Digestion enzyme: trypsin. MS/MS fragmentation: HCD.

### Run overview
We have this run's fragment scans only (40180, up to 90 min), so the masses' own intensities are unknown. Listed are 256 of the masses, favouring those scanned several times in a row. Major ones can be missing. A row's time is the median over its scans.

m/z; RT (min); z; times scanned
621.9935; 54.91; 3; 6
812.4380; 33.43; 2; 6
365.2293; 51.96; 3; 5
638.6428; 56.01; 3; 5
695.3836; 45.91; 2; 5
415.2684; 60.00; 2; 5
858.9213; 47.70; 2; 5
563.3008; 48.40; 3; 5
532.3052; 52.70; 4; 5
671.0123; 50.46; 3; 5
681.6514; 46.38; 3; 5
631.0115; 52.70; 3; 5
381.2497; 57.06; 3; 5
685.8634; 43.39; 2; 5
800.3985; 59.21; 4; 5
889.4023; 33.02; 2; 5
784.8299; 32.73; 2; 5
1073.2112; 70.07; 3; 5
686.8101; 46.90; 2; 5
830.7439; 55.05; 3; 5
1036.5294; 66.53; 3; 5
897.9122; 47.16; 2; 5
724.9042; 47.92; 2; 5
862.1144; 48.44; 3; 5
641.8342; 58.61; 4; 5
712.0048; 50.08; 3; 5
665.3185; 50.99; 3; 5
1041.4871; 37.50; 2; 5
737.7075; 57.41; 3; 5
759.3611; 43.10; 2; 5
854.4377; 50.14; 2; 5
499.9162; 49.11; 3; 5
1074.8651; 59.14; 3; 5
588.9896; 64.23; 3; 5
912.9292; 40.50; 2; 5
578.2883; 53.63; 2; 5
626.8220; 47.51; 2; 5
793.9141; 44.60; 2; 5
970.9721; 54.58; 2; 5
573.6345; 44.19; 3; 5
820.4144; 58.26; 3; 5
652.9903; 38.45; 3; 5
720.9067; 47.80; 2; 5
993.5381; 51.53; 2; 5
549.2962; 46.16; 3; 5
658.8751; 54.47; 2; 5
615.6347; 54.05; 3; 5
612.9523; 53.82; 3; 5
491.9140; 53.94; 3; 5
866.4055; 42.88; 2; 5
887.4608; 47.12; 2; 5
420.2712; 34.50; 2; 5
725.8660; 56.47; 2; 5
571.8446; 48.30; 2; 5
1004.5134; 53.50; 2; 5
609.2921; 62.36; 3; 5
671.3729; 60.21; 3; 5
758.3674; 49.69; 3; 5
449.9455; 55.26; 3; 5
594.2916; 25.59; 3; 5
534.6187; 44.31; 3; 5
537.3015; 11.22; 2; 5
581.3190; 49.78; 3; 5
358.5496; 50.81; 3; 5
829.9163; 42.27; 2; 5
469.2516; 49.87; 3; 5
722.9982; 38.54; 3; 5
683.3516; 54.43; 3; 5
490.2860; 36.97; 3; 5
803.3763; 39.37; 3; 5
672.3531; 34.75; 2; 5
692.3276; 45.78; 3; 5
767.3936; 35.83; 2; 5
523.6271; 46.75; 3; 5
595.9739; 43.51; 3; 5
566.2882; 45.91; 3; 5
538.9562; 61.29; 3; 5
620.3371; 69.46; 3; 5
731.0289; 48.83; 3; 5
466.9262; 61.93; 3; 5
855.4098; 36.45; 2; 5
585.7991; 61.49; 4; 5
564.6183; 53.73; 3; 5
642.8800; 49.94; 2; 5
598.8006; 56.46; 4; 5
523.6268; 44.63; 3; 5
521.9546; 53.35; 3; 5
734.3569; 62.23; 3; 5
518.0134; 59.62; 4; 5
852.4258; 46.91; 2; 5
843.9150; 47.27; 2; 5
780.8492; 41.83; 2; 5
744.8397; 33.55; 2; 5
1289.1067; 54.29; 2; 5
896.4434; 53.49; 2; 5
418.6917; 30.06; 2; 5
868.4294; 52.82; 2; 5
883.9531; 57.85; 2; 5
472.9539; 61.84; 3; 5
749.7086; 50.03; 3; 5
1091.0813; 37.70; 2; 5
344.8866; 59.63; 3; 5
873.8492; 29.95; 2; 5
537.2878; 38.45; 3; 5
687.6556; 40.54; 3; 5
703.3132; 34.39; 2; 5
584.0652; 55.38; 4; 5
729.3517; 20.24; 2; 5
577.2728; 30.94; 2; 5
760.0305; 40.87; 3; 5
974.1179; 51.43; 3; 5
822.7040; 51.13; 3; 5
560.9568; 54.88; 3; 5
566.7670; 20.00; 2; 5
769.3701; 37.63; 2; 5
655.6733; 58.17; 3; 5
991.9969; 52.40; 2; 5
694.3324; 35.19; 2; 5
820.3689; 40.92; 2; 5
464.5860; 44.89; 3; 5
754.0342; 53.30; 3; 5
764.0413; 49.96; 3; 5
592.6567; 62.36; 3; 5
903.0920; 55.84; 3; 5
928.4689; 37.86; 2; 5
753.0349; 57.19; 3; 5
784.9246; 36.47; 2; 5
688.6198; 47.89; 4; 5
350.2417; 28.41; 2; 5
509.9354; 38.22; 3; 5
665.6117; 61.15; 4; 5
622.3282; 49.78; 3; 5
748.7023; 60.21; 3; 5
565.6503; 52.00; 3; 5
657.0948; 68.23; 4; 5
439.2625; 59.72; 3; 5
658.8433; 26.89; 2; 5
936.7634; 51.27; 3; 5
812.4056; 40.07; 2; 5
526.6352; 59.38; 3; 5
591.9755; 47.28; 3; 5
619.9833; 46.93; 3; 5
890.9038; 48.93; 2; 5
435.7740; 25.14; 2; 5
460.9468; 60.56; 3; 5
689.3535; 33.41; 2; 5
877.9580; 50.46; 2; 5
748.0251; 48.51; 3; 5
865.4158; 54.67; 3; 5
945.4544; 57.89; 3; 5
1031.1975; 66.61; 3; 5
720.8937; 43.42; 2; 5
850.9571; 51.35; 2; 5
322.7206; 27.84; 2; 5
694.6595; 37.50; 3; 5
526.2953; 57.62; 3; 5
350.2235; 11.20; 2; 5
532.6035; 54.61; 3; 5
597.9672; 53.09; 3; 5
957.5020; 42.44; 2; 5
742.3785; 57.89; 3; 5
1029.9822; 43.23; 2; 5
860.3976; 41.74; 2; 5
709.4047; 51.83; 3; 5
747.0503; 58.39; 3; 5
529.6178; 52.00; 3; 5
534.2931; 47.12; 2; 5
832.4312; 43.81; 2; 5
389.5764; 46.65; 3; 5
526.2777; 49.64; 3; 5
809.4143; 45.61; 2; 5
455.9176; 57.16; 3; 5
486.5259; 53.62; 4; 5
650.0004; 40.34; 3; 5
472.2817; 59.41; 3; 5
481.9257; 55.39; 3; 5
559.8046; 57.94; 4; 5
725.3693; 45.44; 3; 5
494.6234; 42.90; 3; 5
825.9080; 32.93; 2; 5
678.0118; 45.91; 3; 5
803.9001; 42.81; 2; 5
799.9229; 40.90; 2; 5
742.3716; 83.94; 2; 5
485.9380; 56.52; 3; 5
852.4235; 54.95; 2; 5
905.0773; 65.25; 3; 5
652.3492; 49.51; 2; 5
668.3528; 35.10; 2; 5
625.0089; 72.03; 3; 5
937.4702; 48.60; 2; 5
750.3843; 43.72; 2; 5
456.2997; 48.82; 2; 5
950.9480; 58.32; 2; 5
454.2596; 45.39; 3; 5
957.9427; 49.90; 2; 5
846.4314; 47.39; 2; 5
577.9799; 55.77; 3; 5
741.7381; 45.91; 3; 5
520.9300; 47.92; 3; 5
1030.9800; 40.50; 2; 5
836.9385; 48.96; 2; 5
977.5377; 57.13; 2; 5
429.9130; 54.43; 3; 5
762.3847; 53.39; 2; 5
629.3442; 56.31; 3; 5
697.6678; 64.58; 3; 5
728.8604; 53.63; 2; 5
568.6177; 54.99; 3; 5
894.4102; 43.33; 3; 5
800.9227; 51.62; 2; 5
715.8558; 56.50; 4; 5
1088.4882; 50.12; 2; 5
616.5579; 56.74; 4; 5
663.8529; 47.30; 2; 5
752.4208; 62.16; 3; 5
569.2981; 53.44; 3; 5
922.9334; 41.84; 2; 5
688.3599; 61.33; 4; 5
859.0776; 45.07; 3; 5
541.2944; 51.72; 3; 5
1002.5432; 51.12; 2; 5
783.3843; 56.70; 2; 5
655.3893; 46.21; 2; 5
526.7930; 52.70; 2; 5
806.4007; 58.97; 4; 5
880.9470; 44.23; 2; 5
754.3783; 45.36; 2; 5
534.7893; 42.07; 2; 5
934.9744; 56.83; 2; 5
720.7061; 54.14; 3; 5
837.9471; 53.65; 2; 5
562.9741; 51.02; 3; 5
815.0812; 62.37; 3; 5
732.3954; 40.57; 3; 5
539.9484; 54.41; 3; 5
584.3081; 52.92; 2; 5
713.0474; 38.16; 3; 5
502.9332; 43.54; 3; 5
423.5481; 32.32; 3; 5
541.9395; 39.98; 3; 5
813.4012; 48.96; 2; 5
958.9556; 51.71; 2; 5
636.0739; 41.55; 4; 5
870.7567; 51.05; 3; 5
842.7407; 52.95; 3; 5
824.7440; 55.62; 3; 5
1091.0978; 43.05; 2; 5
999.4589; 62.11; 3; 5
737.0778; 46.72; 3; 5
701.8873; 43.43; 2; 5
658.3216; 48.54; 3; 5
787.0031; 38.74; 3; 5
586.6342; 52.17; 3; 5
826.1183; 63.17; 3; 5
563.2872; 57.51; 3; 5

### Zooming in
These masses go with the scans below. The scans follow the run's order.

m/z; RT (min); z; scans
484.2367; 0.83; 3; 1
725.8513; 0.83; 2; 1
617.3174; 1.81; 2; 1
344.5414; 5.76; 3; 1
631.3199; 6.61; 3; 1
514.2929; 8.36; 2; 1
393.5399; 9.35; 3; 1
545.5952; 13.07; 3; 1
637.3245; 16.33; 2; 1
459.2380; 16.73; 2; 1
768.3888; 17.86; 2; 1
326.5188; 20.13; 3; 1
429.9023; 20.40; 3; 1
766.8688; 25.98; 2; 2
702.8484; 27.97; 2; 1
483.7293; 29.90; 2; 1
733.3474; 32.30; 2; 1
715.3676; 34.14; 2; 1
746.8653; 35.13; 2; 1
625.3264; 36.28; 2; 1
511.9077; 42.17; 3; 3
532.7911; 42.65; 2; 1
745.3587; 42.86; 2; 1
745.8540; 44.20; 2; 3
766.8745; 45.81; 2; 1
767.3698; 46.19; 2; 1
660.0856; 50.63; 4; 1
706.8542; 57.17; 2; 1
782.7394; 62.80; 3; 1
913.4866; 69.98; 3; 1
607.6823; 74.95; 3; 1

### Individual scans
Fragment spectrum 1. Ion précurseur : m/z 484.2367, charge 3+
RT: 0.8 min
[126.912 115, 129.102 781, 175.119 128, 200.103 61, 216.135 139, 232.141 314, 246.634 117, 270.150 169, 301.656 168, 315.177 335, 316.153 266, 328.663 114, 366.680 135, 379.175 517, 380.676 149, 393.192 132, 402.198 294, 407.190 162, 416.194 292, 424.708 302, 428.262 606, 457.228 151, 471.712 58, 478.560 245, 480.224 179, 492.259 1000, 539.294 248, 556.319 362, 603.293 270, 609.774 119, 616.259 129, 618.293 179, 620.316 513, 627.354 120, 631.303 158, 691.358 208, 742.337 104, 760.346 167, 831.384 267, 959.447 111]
Proposed sequence: SKKDGDEAQLM(+15.99)GR (prob. 0.99)
Peak annotations:
y1: 175.119
y2: 232.141
y3: 379.175
y4: 492.259
y4 2+: 246.634
y5: 620.316
y6: 691.358
y11 2+: 618.293
b2: 216.135
b6: 631.303
b6 2+: 316.153
b7: 760.346
b7 2+: 380.676
b8: 831.384
b8 2+: 416.194
b9: 959.447
b9 2+: 480.224
y3-CH4SO: 315.177
y4-CH4SO: 428.262
y5-CH4SO: 556.319
y5-NH3: 603.293
y6-CH4SO: 627.354
y11-NH3 2+: 609.774
b7-H2O: 742.337
b8-H2O 2+: 407.190
b9-NH3 2+: 471.712
prec-NH3 3+: 478.560
internal AQ: 200.103

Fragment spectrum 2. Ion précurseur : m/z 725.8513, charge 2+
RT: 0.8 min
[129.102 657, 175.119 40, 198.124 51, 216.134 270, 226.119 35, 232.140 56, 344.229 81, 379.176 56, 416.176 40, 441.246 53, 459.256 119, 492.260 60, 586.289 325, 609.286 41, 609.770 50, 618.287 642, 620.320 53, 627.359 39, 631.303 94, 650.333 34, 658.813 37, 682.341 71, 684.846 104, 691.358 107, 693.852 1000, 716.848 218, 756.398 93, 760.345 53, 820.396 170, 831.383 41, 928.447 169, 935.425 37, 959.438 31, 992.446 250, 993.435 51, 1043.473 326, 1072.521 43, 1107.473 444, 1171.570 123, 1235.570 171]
The same neutral mass as scan 1, in a different charge state and at about the same time. Recurring here: that scan's b9, y1, y2, y3, y4, y5, y6 and y11 2+.
Proposed sequence: SKKDGDEAQLM(+15.99)GR (prob. 0.99)
Peak annotations:
y1: 175.119
y2: 232.140
y3: 379.176
y4: 492.260
y5: 620.320
y6: 691.358
y7: 820.396
y8: 935.425
y9: 992.446
y10: 1107.473
y11: 1235.570
y11 2+: 618.287
y12 2+: 682.341
b2: 216.134
b3: 344.229
b4: 459.256
b6: 631.303
b7: 760.345
b8: 831.383
b9: 959.438
b10: 1072.521
y6-CH4SO: 627.359
y7-CH4SO: 756.398
y9-CH4SO: 928.447
y10-CH4SO: 1043.473
y11-CH4SO: 1171.570
y11-CH4SO 2+: 586.289
y11-H2O 2+: 609.286
y11-NH3 2+: 609.770
y12-CH4SO 2+: 650.333
b2-H2O: 198.124
b4-H2O: 441.246
prec-CH4SO 2+: 693.852
prec-H2O 2+: 716.848
internal KDGD: 416.176

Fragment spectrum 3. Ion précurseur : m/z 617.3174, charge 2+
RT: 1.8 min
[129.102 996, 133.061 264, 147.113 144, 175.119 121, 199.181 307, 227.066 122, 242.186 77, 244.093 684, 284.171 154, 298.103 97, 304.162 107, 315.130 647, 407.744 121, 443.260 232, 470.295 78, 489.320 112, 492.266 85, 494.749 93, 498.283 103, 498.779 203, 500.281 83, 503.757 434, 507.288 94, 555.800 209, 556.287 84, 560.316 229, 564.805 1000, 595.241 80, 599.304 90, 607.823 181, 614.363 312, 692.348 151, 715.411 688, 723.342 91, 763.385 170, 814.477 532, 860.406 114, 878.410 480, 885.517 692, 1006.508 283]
Proposed sequence: none found
Several fragments fit a peptide of similar m/z: LLKDAAEAHHK/2 at m/z 616.84, with y1 147.113, y2 284.171, b4 470.295, y4 492.266, y6 692.348, y7 763.385, y8 878.410, y9 1006.508

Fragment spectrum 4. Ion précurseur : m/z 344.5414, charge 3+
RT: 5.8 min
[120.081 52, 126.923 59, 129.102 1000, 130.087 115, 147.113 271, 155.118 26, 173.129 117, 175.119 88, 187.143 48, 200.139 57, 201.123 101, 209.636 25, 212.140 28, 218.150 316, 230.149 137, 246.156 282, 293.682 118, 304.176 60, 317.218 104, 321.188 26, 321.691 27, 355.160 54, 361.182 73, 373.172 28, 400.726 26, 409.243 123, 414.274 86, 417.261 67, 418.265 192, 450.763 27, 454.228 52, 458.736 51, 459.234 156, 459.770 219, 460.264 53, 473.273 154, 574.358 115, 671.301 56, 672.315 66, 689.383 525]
Proposed sequence: ITKDGVTVAK (prob. 0.99)
Peak annotations:
y1: 147.113
y2: 218.150
y3: 317.218
y4: 418.265
y4 2+: 209.636
y6: 574.358
y7: 689.383
y8 2+: 409.243
y9 2+: 459.770
y1-H2O: 129.102
y1-NH3: 130.087
y2-H2O: 200.139
y2-NH3: 201.123
y8-NH3 2+: 400.726
y9-H2O 2+: 450.763
a2: 187.143
internal TK-H2O: 212.140
internal TK: 230.149
internal DGVT: 373.172

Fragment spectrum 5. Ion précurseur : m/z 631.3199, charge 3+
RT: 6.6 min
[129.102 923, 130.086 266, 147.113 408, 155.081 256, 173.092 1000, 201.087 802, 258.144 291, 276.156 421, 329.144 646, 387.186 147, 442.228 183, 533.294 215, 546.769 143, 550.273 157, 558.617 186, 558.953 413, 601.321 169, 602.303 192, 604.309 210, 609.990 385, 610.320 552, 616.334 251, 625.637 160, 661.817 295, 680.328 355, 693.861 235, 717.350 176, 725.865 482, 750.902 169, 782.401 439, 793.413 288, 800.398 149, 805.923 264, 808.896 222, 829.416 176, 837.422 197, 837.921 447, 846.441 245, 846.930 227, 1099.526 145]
Proposed sequence: AEQLKTEGNQLM(+15.99)KEEK (prob. 0.99)
Peak annotations:
y1: 147.113
y2: 276.156
y4: 533.294
y5: 680.328
y6: 793.413
y9 2+: 546.769
y11 2+: 661.817
y12 2+: 725.865
y13 2+: 782.401
y14 2+: 846.441
b2: 201.087
b3: 329.144
b4: 442.228
b10 2+: 550.273
b14 2+: 808.896
y1-H2O: 129.102
y1-NH3: 130.086
y2-H2O: 258.144
y3-H2O: 387.186
y5-CH4SO: 616.334
y12-CH4SO 2+: 693.861
y12-NH3 2+: 717.350
y14-H2O 2+: 837.422
y14-NH3 2+: 837.921
a2: 173.092
prec-CH4SO 3+: 609.990
prec-NH3 3+: 625.637
prec-CH4SO 3+ isotope: 610.320

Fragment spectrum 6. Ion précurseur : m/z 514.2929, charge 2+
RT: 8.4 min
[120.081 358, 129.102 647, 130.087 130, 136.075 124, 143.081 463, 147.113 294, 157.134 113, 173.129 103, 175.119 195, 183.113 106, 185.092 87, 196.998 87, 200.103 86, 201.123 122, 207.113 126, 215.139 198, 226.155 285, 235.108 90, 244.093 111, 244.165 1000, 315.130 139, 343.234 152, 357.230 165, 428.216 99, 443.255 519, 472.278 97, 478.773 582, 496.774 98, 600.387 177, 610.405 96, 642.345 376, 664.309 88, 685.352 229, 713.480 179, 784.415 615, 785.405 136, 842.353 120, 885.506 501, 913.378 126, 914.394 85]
Proposed sequence: AAGDLKEVPK (prob. 0.99)
Peak annotations:
y1: 147.113
y2: 244.165
y3: 343.234
y4: 472.278
y6 2+: 357.230
y8: 885.506
y8 2+: 443.255
y9 2+: 478.773
b2: 143.081
b3: 200.103
b4: 315.130
b5: 428.216
b7: 685.352
b8: 784.415
y1-H2O: 129.102
y1-NH3: 130.087
y2-H2O: 226.155
internal AGD: 244.093

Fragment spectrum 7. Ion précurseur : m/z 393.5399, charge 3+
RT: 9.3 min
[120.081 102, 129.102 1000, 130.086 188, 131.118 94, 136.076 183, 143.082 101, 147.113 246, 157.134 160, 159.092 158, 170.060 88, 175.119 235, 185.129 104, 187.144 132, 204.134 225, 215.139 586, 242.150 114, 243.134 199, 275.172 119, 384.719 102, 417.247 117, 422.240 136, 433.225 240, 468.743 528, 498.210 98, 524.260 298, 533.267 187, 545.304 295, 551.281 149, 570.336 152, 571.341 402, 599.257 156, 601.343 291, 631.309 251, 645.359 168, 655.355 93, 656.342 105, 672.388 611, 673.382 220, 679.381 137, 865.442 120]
Proposed sequence: LEAGEKEFAGK (prob. 0.99)
Peak annotations:
y1: 147.113
y2: 204.134
y3: 275.172
y4: 422.240
y5: 551.281
y6: 679.381
y8: 865.442
y8 2+: 433.225
y9 2+: 468.743
y10 2+: 533.267
b2: 243.134
y1-H2O: 129.102
y1-NH3: 130.086
y10-H2O 2+: 524.260
a2: 215.139
immonium F: 120.081

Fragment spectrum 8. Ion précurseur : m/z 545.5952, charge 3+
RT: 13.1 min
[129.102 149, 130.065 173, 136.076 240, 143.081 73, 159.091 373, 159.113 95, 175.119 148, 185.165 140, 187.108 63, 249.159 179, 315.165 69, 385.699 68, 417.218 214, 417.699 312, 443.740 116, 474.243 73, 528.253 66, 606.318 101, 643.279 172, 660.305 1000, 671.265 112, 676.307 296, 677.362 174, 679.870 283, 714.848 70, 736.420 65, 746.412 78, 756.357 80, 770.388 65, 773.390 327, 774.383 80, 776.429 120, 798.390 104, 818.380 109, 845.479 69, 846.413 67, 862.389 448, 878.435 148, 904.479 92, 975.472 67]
Proposed sequence: AAM(+15.99)RETWLNENQR (prob. 0.99)
Peak annotations:
y1: 175.119
y3: 417.218
y5: 660.305
y6: 773.390
b2: 143.081
b6: 676.307
b7: 862.389
b8: 975.472
y4-H2O: 528.253
y5-NH3: 643.279
y6-NH3: 756.357
b7-CH4SO: 798.390
immonium W: 159.091

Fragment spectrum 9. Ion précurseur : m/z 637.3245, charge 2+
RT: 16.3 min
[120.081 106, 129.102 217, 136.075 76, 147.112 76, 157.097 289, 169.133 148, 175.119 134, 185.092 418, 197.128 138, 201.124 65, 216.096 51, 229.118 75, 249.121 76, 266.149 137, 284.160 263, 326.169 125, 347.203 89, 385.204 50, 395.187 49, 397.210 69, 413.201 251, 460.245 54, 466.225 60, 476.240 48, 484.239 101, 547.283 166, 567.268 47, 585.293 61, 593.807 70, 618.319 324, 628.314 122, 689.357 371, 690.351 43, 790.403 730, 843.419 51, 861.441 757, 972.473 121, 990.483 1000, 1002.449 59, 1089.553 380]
Proposed sequence: SPVEATAAAEATR (prob. 0.99)
Peak annotations:
y1: 175.119
y3: 347.203
y5: 547.283
y6: 618.319
y7: 689.357
y8: 790.403
y9: 861.441
y10: 990.483
y11: 1089.553
y12 2+: 593.807
b2: 185.092
b3: 284.160
b4: 413.201
b5: 484.239
y10-H2O: 972.473
b3-H2O: 266.149
b5-H2O: 466.225
a2: 157.097
a4: 385.204
prec-H2O 2+: 628.314
internal PV-CO: 169.133
internal PV: 197.128
internal VE-CO: 201.124
internal VE: 229.118
internal PVE: 326.169
internal PVEA: 397.210

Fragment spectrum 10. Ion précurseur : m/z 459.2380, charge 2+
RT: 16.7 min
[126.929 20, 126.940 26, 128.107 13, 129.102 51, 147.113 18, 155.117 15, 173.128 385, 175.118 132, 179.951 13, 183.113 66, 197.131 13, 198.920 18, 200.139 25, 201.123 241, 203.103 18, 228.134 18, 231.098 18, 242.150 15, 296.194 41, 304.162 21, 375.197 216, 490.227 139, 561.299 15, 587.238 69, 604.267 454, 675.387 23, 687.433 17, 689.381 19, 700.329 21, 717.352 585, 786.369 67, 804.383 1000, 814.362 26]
Proposed sequence: ISLNDAER (prob. 0.99)
Peak annotations:
y1: 175.118
y2: 304.162
y3: 375.197
y4: 490.227
y5: 604.267
y6: 717.352
y7: 804.383
b2: 201.123
y5-NH3: 587.238
y6-NH3: 700.329
y7-H2O: 786.369
b2-H2O: 183.113
b3-H2O: 296.194
a2: 173.128
internal LN-CO: 200.139
internal LN: 228.134

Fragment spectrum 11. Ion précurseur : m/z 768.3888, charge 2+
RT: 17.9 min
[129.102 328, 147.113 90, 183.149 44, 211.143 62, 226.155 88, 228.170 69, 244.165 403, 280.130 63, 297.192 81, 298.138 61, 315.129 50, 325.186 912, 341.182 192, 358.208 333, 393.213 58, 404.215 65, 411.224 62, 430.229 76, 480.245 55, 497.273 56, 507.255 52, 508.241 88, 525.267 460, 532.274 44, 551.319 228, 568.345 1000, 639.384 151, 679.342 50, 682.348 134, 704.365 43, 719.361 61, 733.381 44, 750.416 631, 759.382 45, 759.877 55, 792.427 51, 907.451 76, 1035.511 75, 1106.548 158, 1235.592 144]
Proposed sequence: ATKEAQDLFQAGEK (prob. 0.99)
Peak annotations:
y1: 147.113
y4: 404.215
y5: 532.274
y6: 679.342
y7: 792.427
y8: 907.451
y9: 1035.511
y10: 1106.548
y11: 1235.592
y12 2+: 682.348
b4: 430.229
y1-H2O: 129.102
prec-H2O 2+: 759.382
prec-NH3 2+: 759.877

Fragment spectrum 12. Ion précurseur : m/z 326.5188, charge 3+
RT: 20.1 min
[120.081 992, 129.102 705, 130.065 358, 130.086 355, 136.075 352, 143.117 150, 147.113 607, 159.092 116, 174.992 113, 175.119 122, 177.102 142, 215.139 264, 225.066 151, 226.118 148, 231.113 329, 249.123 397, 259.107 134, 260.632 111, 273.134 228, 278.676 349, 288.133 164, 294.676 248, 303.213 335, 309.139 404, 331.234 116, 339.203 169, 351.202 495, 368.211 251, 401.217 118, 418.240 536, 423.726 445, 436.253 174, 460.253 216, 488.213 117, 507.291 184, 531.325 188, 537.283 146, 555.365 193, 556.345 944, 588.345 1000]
Proposed sequence: IEFGIDRK (prob. 0.99)
Peak annotations:
y1: 147.113
y2: 303.213
y3: 418.240
y4: 531.325
y5: 588.345
y5 2+: 294.676
y6 2+: 368.211
y1-H2O: 129.102
y1-NH3: 130.086
y3-NH3: 401.217
y7-H2O 2+: 423.726
a2: 215.139
immonium F: 120.081

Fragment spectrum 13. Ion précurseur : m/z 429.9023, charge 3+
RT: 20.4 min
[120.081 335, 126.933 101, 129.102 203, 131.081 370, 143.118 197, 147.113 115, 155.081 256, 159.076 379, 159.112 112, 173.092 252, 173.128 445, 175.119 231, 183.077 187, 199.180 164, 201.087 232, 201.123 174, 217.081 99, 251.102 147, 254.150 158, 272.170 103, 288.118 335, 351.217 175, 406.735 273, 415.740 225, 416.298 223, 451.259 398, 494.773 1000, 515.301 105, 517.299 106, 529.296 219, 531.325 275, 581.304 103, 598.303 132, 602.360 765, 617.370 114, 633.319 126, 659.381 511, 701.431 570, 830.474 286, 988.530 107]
Proposed sequence: EAVSAEVADKIR (prob. 0.99)
Peak annotations:
y1: 175.119
y3: 416.298
y4: 531.325
y5: 602.360
y6: 701.431
y6 2+: 351.217
y7: 830.474
y7 2+: 415.740
y8 2+: 451.259
y9 2+: 494.773
b2: 201.087
y7-H2O 2+: 406.735
b2-H2O: 183.077
a2: 173.092
internal SA-CO: 131.081
internal SA: 159.076
internal SAE: 288.118

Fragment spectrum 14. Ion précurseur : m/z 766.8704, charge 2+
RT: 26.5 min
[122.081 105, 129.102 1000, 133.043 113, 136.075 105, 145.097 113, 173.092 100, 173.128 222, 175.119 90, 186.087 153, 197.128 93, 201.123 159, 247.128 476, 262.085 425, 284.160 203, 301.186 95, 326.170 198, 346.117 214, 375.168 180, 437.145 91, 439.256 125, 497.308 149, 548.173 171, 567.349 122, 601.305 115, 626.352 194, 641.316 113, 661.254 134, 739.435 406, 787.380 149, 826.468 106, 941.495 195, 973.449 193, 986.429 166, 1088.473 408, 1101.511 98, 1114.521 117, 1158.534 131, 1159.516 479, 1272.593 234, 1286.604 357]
Proposed sequence: no confident match

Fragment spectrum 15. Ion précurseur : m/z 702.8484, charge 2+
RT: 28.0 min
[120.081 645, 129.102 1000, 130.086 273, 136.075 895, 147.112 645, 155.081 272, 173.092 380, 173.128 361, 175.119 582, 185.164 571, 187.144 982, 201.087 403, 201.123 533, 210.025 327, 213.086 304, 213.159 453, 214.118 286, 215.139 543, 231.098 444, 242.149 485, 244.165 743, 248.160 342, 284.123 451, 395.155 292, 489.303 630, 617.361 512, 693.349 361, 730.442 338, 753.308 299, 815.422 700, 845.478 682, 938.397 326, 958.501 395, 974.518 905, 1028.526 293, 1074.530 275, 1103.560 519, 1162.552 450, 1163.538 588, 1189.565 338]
Proposed sequence: EATEEDIQGALTK (prob. 0.99)
Peak annotations:
y1: 147.112
y2: 248.160
y5: 489.303
y6: 617.361
y7: 730.442
y8: 845.478
y9: 974.518
y10: 1103.560
b2: 201.087
y1-H2O: 129.102
y1-NH3: 130.086
b3-H2O: 284.123
a2: 173.092
internal GAL: 242.149

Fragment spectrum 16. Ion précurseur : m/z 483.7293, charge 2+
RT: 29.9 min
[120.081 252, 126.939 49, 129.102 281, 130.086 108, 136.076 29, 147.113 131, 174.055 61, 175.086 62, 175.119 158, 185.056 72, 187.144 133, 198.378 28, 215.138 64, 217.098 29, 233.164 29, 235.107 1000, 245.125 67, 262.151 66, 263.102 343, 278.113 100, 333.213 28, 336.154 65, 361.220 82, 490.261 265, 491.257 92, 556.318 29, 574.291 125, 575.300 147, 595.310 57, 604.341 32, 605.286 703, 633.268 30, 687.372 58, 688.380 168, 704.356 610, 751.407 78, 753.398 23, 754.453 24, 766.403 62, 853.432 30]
Proposed sequence: DFVDEVSR (prob. 0.99)
Peak annotations:
y1: 175.119
y2: 262.151
y3: 361.220
y4: 490.261
y5: 605.286
y6: 704.356
b2: 263.102
y2-NH3: 245.125
a2: 235.107
immonium F: 120.081

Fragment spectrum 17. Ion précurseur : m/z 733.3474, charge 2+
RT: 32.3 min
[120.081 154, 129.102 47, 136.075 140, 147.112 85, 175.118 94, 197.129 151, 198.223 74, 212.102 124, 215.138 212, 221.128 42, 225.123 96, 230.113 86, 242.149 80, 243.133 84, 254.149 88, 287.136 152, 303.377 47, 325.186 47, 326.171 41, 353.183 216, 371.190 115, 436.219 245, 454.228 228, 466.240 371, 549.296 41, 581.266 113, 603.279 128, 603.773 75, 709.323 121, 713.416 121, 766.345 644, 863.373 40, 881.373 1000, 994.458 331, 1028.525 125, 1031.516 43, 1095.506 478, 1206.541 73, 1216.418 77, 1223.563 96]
Proposed sequence: ELQTLDGGADSGFR (prob. 0.99)
Peak annotations:
y1: 175.118
y4: 466.240
y5: 581.266
y7: 709.323
y8: 766.345
y9: 881.373
y10: 994.458
y11: 1095.506
y12: 1223.563
b2: 243.133
b3: 371.190
y12-NH3: 1206.541
y12-H2O 2+: 603.279
y12-NH3 2+: 603.773
b2-H2O: 225.123
b3-H2O: 353.183
b4-H2O: 454.228
a2: 215.138
internal QT-H2O: 212.102
internal QT: 230.113
internal LQ: 242.149
immonium F: 120.081

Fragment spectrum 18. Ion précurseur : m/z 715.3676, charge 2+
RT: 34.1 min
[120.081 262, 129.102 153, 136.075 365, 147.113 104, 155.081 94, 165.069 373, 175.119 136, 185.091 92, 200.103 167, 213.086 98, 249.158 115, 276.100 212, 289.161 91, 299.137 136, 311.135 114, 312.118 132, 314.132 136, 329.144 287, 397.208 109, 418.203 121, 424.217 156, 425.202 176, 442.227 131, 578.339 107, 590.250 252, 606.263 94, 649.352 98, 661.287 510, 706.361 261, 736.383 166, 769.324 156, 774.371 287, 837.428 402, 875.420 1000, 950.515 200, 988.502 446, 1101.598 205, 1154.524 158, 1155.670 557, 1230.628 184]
Proposed sequence: QAELITIAGDENR (prob. 0.99)
Peak annotations:
y1: 175.119
y2: 289.161
y3: 418.203
y5: 590.250
y6: 661.287
y7: 774.371
y8: 875.420
y9: 988.502
y11: 1230.628
b2: 200.103
b3: 329.144
b4: 442.227
b3-H2O: 311.135
b3-NH3: 312.118
b4-H2O: 424.217
b4-NH3: 425.202
prec-H2O 2+: 706.361

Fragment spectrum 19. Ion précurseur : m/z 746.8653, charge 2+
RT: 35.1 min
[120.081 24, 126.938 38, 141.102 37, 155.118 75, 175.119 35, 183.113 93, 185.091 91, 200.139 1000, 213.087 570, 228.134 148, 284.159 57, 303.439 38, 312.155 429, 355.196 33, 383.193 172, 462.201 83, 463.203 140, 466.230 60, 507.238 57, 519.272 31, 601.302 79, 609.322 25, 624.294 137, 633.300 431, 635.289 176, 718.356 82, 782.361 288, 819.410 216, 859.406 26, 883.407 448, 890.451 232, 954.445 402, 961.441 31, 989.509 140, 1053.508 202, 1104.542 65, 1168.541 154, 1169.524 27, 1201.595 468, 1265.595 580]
Proposed sequence: NIPDVATFQM(+15.99)NAR (prob. 0.99)
Peak annotations:
y1: 175.119
y4: 507.238
y5: 635.289
y6: 782.361
y7: 883.407
y8: 954.445
y9: 1053.508
y10: 1168.541
y11: 1265.595
y11 2+: 633.300
b2: 228.134
y7-CH4SO: 819.410
y8-CH4SO: 890.451
y9-CH4SO: 989.509
y10-CH4SO: 1104.542
y11-CH4SO: 1201.595
y11-CH4SO 2+: 601.302
y11-H2O 2+: 624.294
a2: 200.139
internal PD-CO: 185.091
internal PD: 213.087
internal PDV: 312.155
internal PDVA: 383.193
immonium F: 120.081

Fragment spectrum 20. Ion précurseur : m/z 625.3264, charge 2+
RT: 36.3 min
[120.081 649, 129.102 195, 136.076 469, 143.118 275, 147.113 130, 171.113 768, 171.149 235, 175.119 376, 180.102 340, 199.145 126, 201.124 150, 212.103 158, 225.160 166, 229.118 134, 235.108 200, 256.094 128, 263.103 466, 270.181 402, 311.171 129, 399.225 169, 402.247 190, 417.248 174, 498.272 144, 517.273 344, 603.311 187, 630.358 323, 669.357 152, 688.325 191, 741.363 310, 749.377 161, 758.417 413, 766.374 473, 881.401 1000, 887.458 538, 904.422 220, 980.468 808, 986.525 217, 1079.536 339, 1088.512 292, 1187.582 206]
Proposed sequence: VAVVDYADIER (prob. 0.99)
Peak annotations:
y1: 175.119
y3: 417.248
y5: 603.311
y6: 766.374
y7: 881.401
y8: 980.468
y9: 1079.536
b2: 171.113
b3: 270.181
a2: 143.118
internal VV-CO: 171.149
internal VV: 199.145
internal DI-CO: 201.124
internal DI: 229.118
internal YA: 235.108
immonium Y: 136.076

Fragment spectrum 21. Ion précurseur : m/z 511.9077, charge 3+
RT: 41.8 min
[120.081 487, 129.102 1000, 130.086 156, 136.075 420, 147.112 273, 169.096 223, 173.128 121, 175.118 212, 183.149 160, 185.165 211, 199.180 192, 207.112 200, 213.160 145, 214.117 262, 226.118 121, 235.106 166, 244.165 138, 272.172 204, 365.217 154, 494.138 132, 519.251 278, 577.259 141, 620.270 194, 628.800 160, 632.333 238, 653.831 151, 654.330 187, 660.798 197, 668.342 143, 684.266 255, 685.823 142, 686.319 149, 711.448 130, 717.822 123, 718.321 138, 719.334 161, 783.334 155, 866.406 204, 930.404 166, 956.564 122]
Proposed sequence: VNFDKFVNEM(+15.99)M(+15.99)K (prob. 0.99)
Peak annotations:
y1: 147.112
y5: 684.266
y6: 783.334
y7: 930.404
y10 2+: 660.798
y11 2+: 717.822
b2: 214.117
y1-H2O: 129.102
y1-NH3: 130.086
y5-CH4SO: 620.270
y6-CH4SO: 719.334
y7-CH4SO: 866.406
y10-CH4SO 2+: 628.800
y11-CH4SO 2+: 685.823
immonium F: 120.081
y11-CH4SO 2+ isotope: 686.319
y11 2+ isotope: 718.321

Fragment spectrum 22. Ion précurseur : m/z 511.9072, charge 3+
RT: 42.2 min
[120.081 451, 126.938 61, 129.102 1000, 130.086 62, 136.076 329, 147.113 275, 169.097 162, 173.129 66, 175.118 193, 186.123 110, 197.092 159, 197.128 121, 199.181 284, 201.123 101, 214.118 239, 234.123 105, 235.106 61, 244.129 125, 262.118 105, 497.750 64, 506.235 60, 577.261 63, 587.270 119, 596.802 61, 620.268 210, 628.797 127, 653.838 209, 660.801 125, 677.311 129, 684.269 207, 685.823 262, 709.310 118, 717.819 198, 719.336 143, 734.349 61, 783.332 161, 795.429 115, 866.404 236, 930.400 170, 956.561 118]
The same precursor as scan 21 and at about the same time. Recurring here: scan 21's b2, y1, y5, y6, y7, y10 2+ and y11 2+.
Proposed sequence: VNFDKFVNEM(+15.99)M(+15.99)K (prob. 0.99)
Peak annotations:
y1: 147.113
y5: 684.269
y6: 783.332
y7: 930.400
y9 2+: 587.270
y10 2+: 660.801
y11 2+: 717.819
b2: 214.118
y1-H2O: 129.102
y1-NH3: 130.086
y5-CH4SO: 620.268
y6-CH4SO: 719.336
y7-CH4SO: 866.404
y10-CH4SO 2+: 628.797
y11-CH4SO 2+: 685.823
y11-NH3 2+: 709.310
b2-NH3: 197.092
b6-NH3: 734.349
a2: 186.123
prec-NH3 3+: 506.235
immonium F: 120.081

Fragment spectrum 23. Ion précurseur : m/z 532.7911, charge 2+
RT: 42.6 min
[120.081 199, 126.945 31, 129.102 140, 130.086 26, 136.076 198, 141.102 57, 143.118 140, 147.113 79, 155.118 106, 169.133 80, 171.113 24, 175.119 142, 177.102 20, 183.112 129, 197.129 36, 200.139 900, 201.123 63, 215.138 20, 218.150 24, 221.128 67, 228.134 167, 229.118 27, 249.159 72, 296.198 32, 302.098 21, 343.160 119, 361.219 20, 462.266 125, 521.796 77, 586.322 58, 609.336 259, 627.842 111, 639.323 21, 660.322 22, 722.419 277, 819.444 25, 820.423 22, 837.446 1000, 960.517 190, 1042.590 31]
Proposed sequence: NIDLFTSVR (prob. 0.99)
Peak annotations:
y1: 175.119
y3: 361.219
y4: 462.266
y5: 609.336
y6: 722.419
y7: 837.446
b2: 228.134
b3: 343.160
y7-NH3: 820.423
a2: 200.139
internal ID-CO: 201.123
internal ID: 229.118
immonium F: 120.081

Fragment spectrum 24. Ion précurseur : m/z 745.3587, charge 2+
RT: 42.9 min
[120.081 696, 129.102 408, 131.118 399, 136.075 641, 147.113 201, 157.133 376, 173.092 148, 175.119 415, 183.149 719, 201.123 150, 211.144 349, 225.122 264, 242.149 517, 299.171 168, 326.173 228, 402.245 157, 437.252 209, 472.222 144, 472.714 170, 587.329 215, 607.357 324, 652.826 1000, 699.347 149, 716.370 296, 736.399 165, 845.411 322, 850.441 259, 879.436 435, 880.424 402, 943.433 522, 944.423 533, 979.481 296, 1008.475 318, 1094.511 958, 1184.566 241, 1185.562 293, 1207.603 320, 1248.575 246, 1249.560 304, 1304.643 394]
Proposed sequence: LQGTFPM(+15.99)YFNGAK (prob. 0.90)
Peak annotations:
y1: 147.113
y6: 699.347
y8: 943.433
y8 2+: 472.222
y11: 1248.575
b2: 242.149
b3: 299.171
y1-H2O: 129.102
y2-NH3: 201.123
y8-CH4SO: 879.436
y11-CH4SO: 1184.566
b2-NH3: 225.122
immonium F: 120.081
immonium Y: 136.075
y11-CH4SO isotope: 1185.562

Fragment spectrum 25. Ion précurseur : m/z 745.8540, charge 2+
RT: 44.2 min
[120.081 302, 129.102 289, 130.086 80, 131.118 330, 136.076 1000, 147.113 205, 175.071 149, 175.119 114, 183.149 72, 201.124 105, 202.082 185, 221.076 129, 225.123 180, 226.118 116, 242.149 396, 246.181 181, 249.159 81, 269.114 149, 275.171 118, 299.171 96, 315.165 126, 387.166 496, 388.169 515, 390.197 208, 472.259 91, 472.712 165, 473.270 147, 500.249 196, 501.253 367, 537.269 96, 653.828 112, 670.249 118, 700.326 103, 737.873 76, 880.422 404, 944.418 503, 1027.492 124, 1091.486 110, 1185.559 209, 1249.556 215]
Against scan 24, this peptide measures about 0.99 Da heavier. Shared peaks include that scan's b2, b3 and y1. Moved by the same mass, divided by the ion's charge: scan 24's y6 to 700.326, y8 to 944.418, y8 2+ to 472.712, y11 to 1249.556.
Proposed sequence: LQGTFPM(+15.99)YFN(+0.98)GAK (prob. 0.95)
Peak annotations:
y1: 147.113
y3: 275.171
y4: 390.197
y5: 537.269
y6: 700.326
y8: 944.418
y8 2+: 472.712
y9: 1091.486
y11: 1249.556
b2: 242.149
b3: 299.171
y1-H2O: 129.102
y1-NH3: 130.086
y2-NH3: 201.124
y8-CH4SO: 880.422
y9-CH4SO: 1027.492
y11-CH4SO: 1185.559
b2-NH3: 225.123
internal PM(+15.99)YFN(+0.98): 670.249
immonium F: 120.081
immonium Y: 136.076

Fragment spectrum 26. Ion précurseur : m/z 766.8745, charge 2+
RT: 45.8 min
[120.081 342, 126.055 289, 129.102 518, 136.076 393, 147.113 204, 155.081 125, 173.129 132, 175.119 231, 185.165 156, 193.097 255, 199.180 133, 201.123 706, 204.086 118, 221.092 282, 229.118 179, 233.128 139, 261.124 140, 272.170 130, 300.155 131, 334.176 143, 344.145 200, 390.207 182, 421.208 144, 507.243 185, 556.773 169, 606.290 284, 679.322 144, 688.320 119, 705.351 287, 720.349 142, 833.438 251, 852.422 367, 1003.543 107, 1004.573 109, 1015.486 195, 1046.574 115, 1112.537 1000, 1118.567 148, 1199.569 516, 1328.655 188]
Proposed sequence: GYISPYFVTDSQR (prob. 0.99)
Peak annotations:
y1: 175.119
y3: 390.207
y5: 606.290
y6: 705.351
y7: 852.422
y8: 1015.486
y9: 1112.537
y9 2+: 556.773
y10: 1199.569
b2: 221.092
b3: 334.176
b4: 421.208
y6-NH3: 688.320
a2: 193.097
internal IS-CO: 173.129
internal IS: 201.123
internal PY-CO: 233.128
internal PY: 261.124
immonium F: 120.081
immonium Y: 136.076

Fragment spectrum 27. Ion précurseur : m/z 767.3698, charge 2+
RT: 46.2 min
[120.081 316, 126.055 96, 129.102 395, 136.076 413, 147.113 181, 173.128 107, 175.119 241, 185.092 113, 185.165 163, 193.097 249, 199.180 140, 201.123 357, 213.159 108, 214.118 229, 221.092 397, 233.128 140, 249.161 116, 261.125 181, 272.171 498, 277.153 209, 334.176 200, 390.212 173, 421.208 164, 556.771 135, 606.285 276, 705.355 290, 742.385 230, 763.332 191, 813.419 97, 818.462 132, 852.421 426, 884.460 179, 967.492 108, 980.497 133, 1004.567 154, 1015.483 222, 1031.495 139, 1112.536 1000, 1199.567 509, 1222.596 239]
Proposed sequence: GYISPYFVTDSQR at M+1 (prob. 0.90)
Peak annotations:
y1: 175.119
y3: 390.212
y5: 606.285
y6: 705.355
y7: 852.421
y8: 1015.483
y9: 1112.536
y9 2+: 556.771
y10: 1199.567
b2: 221.092
b3: 334.176
b4: 421.208
a2: 193.097
internal IS-CO: 173.128
internal SP: 185.092
internal IS: 201.123
internal PY-CO: 233.128
internal YI-CO: 249.161
internal PY: 261.125
internal YI: 277.153
immonium F: 120.081
immonium Y: 136.076

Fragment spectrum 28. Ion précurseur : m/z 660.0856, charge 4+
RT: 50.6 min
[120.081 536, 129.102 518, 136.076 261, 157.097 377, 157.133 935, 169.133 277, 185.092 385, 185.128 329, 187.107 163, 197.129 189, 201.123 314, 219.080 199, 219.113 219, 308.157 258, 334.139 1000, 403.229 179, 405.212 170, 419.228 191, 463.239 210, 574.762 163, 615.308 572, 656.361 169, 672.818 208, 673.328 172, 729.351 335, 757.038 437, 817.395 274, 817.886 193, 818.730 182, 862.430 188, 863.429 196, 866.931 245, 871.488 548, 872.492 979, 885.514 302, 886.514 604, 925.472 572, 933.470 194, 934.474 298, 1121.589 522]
Proposed sequence: ALPSPEDYGKDNTKPVPVNPDVER (prob. 0.90)
Peak annotations:
y3: 403.229
y5: 615.308
y5 2+: 308.157
y6: 729.351
y8: 925.472
y8 2+: 463.239
y10: 1121.589
y20 3+: 757.038
b2: 185.128
a2: 157.133
immonium Y: 136.076

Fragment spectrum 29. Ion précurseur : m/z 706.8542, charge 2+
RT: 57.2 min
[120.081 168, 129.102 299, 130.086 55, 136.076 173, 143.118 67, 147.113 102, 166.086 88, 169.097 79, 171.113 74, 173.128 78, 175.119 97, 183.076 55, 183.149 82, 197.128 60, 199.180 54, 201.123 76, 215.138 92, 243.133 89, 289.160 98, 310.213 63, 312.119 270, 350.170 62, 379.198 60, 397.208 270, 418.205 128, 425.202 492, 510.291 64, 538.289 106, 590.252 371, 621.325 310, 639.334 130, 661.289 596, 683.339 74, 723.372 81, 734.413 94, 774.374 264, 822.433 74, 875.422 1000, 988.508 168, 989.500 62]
Relative to scan 18, this peptide measures about 17.03 Da lighter. Recurring here: scan 18's y1, y2, y3, y5, y6, y7, y8 and y9. Moved by the same mass: that scan's b2 to 183.076, b3 to 312.119, b4 to 425.202.
Proposed sequence: (-17.03)-QAELITIAGDENR (prob. 0.99)
Peak annotations:
y1: 175.119
y2: 289.160
y3: 418.205
y5: 590.252
y6: 661.289
y7: 774.374
y8: 875.422
y9: 988.508
b2: 183.076
b3: 312.119
b4: 425.202
b5: 538.289
b6: 639.334
b6-H2O: 621.325
b7-H2O: 734.413
a4: 397.208
a5: 510.291
internal IT-H2O: 197.128
internal IT: 215.138
internal EL: 243.133

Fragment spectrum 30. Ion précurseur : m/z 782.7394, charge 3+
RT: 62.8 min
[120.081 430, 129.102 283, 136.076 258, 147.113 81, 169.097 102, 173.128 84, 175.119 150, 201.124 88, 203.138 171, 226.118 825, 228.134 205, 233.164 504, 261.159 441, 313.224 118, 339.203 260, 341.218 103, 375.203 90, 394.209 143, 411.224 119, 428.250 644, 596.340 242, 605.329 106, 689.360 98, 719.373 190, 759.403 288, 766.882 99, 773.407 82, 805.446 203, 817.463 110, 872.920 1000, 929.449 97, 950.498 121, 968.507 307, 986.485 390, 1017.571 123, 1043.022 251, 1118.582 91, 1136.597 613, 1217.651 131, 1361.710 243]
Proposed sequence: IFIGGLPDEADAESIKQSLADR at M+1 (prob. 0.90)
Peak annotations:
y1: 175.119
y6: 689.360
y7: 817.463
y9: 1017.571
y11: 1217.651
y14 2+: 766.882
y16 2+: 872.920
y19 2+: 986.485
y20 2+: 1043.022
b2: 261.159
a2: 233.164
internal IGG: 228.134
internal IGGL: 341.218
internal FIGG: 375.203
immonium F: 120.081

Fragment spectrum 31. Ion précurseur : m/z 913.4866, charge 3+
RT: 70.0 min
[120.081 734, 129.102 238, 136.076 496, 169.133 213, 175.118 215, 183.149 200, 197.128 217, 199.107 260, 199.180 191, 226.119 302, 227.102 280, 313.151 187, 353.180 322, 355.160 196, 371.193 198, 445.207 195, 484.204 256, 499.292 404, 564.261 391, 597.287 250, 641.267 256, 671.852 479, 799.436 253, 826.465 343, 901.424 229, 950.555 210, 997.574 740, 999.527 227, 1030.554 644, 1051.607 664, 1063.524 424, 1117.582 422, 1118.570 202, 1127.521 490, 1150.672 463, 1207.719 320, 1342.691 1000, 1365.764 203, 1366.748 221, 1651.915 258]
Proposed sequence: EAYN(+0.98)GPVIEIPFAEPIPVVSPSQRK (prob. 0.60)
Peak annotations:
y9: 997.574
y9 2+: 499.292
y11: 1207.719
y15: 1651.915
y15 2+: 826.465
y1-H2O: 129.102
internal PSQ: 313.151
internal VSPS: 371.193
internal PFAE: 445.207
immonium F: 120.081
immonium Y: 136.076

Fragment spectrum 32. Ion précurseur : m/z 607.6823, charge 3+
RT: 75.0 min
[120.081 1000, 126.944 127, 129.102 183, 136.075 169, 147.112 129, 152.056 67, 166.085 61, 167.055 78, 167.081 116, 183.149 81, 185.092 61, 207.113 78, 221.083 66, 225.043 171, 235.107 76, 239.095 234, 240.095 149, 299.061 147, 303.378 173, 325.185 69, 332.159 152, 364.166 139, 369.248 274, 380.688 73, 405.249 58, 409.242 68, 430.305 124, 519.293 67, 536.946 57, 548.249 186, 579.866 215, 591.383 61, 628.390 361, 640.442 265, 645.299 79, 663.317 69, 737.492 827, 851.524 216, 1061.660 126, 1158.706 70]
Proposed sequence: FSFPSPPPLNPPILGLK (prob. 0.99)
Peak annotations:
y1: 147.112
y4: 430.305
y6: 640.442
y7: 737.492
y7 2+: 369.248
y8: 851.524
y10: 1061.660
y11: 1158.706
y11 2+: 579.866
y12 2+: 628.390
b2: 235.107
b6: 663.317
y1-H2O: 129.102
b3-H2O: 364.166
b5-H2O: 548.249
b6-H2O: 645.299
a2: 207.113
internal PS-H2O: 167.081
internal PS: 185.092
internal PLN: 325.185
internal SFP: 332.159
internal PPPL: 405.249
internal PPPLN: 519.293
internal PPILGL: 591.383
immonium F: 120.081

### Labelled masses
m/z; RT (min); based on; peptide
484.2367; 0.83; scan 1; SKKDGDEAQLM(+15.99)GR
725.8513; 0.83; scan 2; SKKDGDEAQLM(+15.99)GR
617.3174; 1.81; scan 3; unknown
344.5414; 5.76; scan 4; ITKDGVTVAK
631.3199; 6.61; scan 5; AEQLKTEGNQLM(+15.99)KEEK
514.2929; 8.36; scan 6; AAGDLKEVPK
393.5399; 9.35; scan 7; LEAGEKEFAGK
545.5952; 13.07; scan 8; AAM(+15.99)RETWLNENQR
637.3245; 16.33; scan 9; SPVEATAAAEATR
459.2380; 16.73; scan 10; ISLNDAER
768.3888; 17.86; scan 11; ATKEAQDLFQAGEK
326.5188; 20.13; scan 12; IEFGIDRK
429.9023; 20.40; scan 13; EAVSAEVADKIR
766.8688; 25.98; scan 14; unknown
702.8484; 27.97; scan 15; EATEEDIQGALTK
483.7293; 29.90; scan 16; DFVDEVSR
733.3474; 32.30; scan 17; ELQTLDGGADSGFR
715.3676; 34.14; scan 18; QAELITIAGDENR
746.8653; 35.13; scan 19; NIPDVATFQM(+15.99)NAR
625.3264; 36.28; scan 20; VAVVDYADIER
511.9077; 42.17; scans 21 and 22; VNFDKFVNEM(+15.99)M(+15.99)K
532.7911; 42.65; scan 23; NIDLFTSVR
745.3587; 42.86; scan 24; LQGTFPM(+15.99)YFNGAK
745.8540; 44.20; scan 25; LQGTFPM(+15.99)YFN(+0.98)GAK
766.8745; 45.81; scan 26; GYISPYFVTDSQR
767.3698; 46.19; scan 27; GYISPYFVTDSQR at M+1
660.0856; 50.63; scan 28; ALPSPEDYGKDNTKPVPVNPDVER
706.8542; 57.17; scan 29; (-17.03)-QAELITIAGDENR
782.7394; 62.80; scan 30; IFIGGLPDEADAESIKQSLADR at M+1
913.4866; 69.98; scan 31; EAYN(+0.98)GPVIEIPFAEPIPVVSPSQRK (uncertain)
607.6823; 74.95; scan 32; FSFPSPPPLNPPILGLK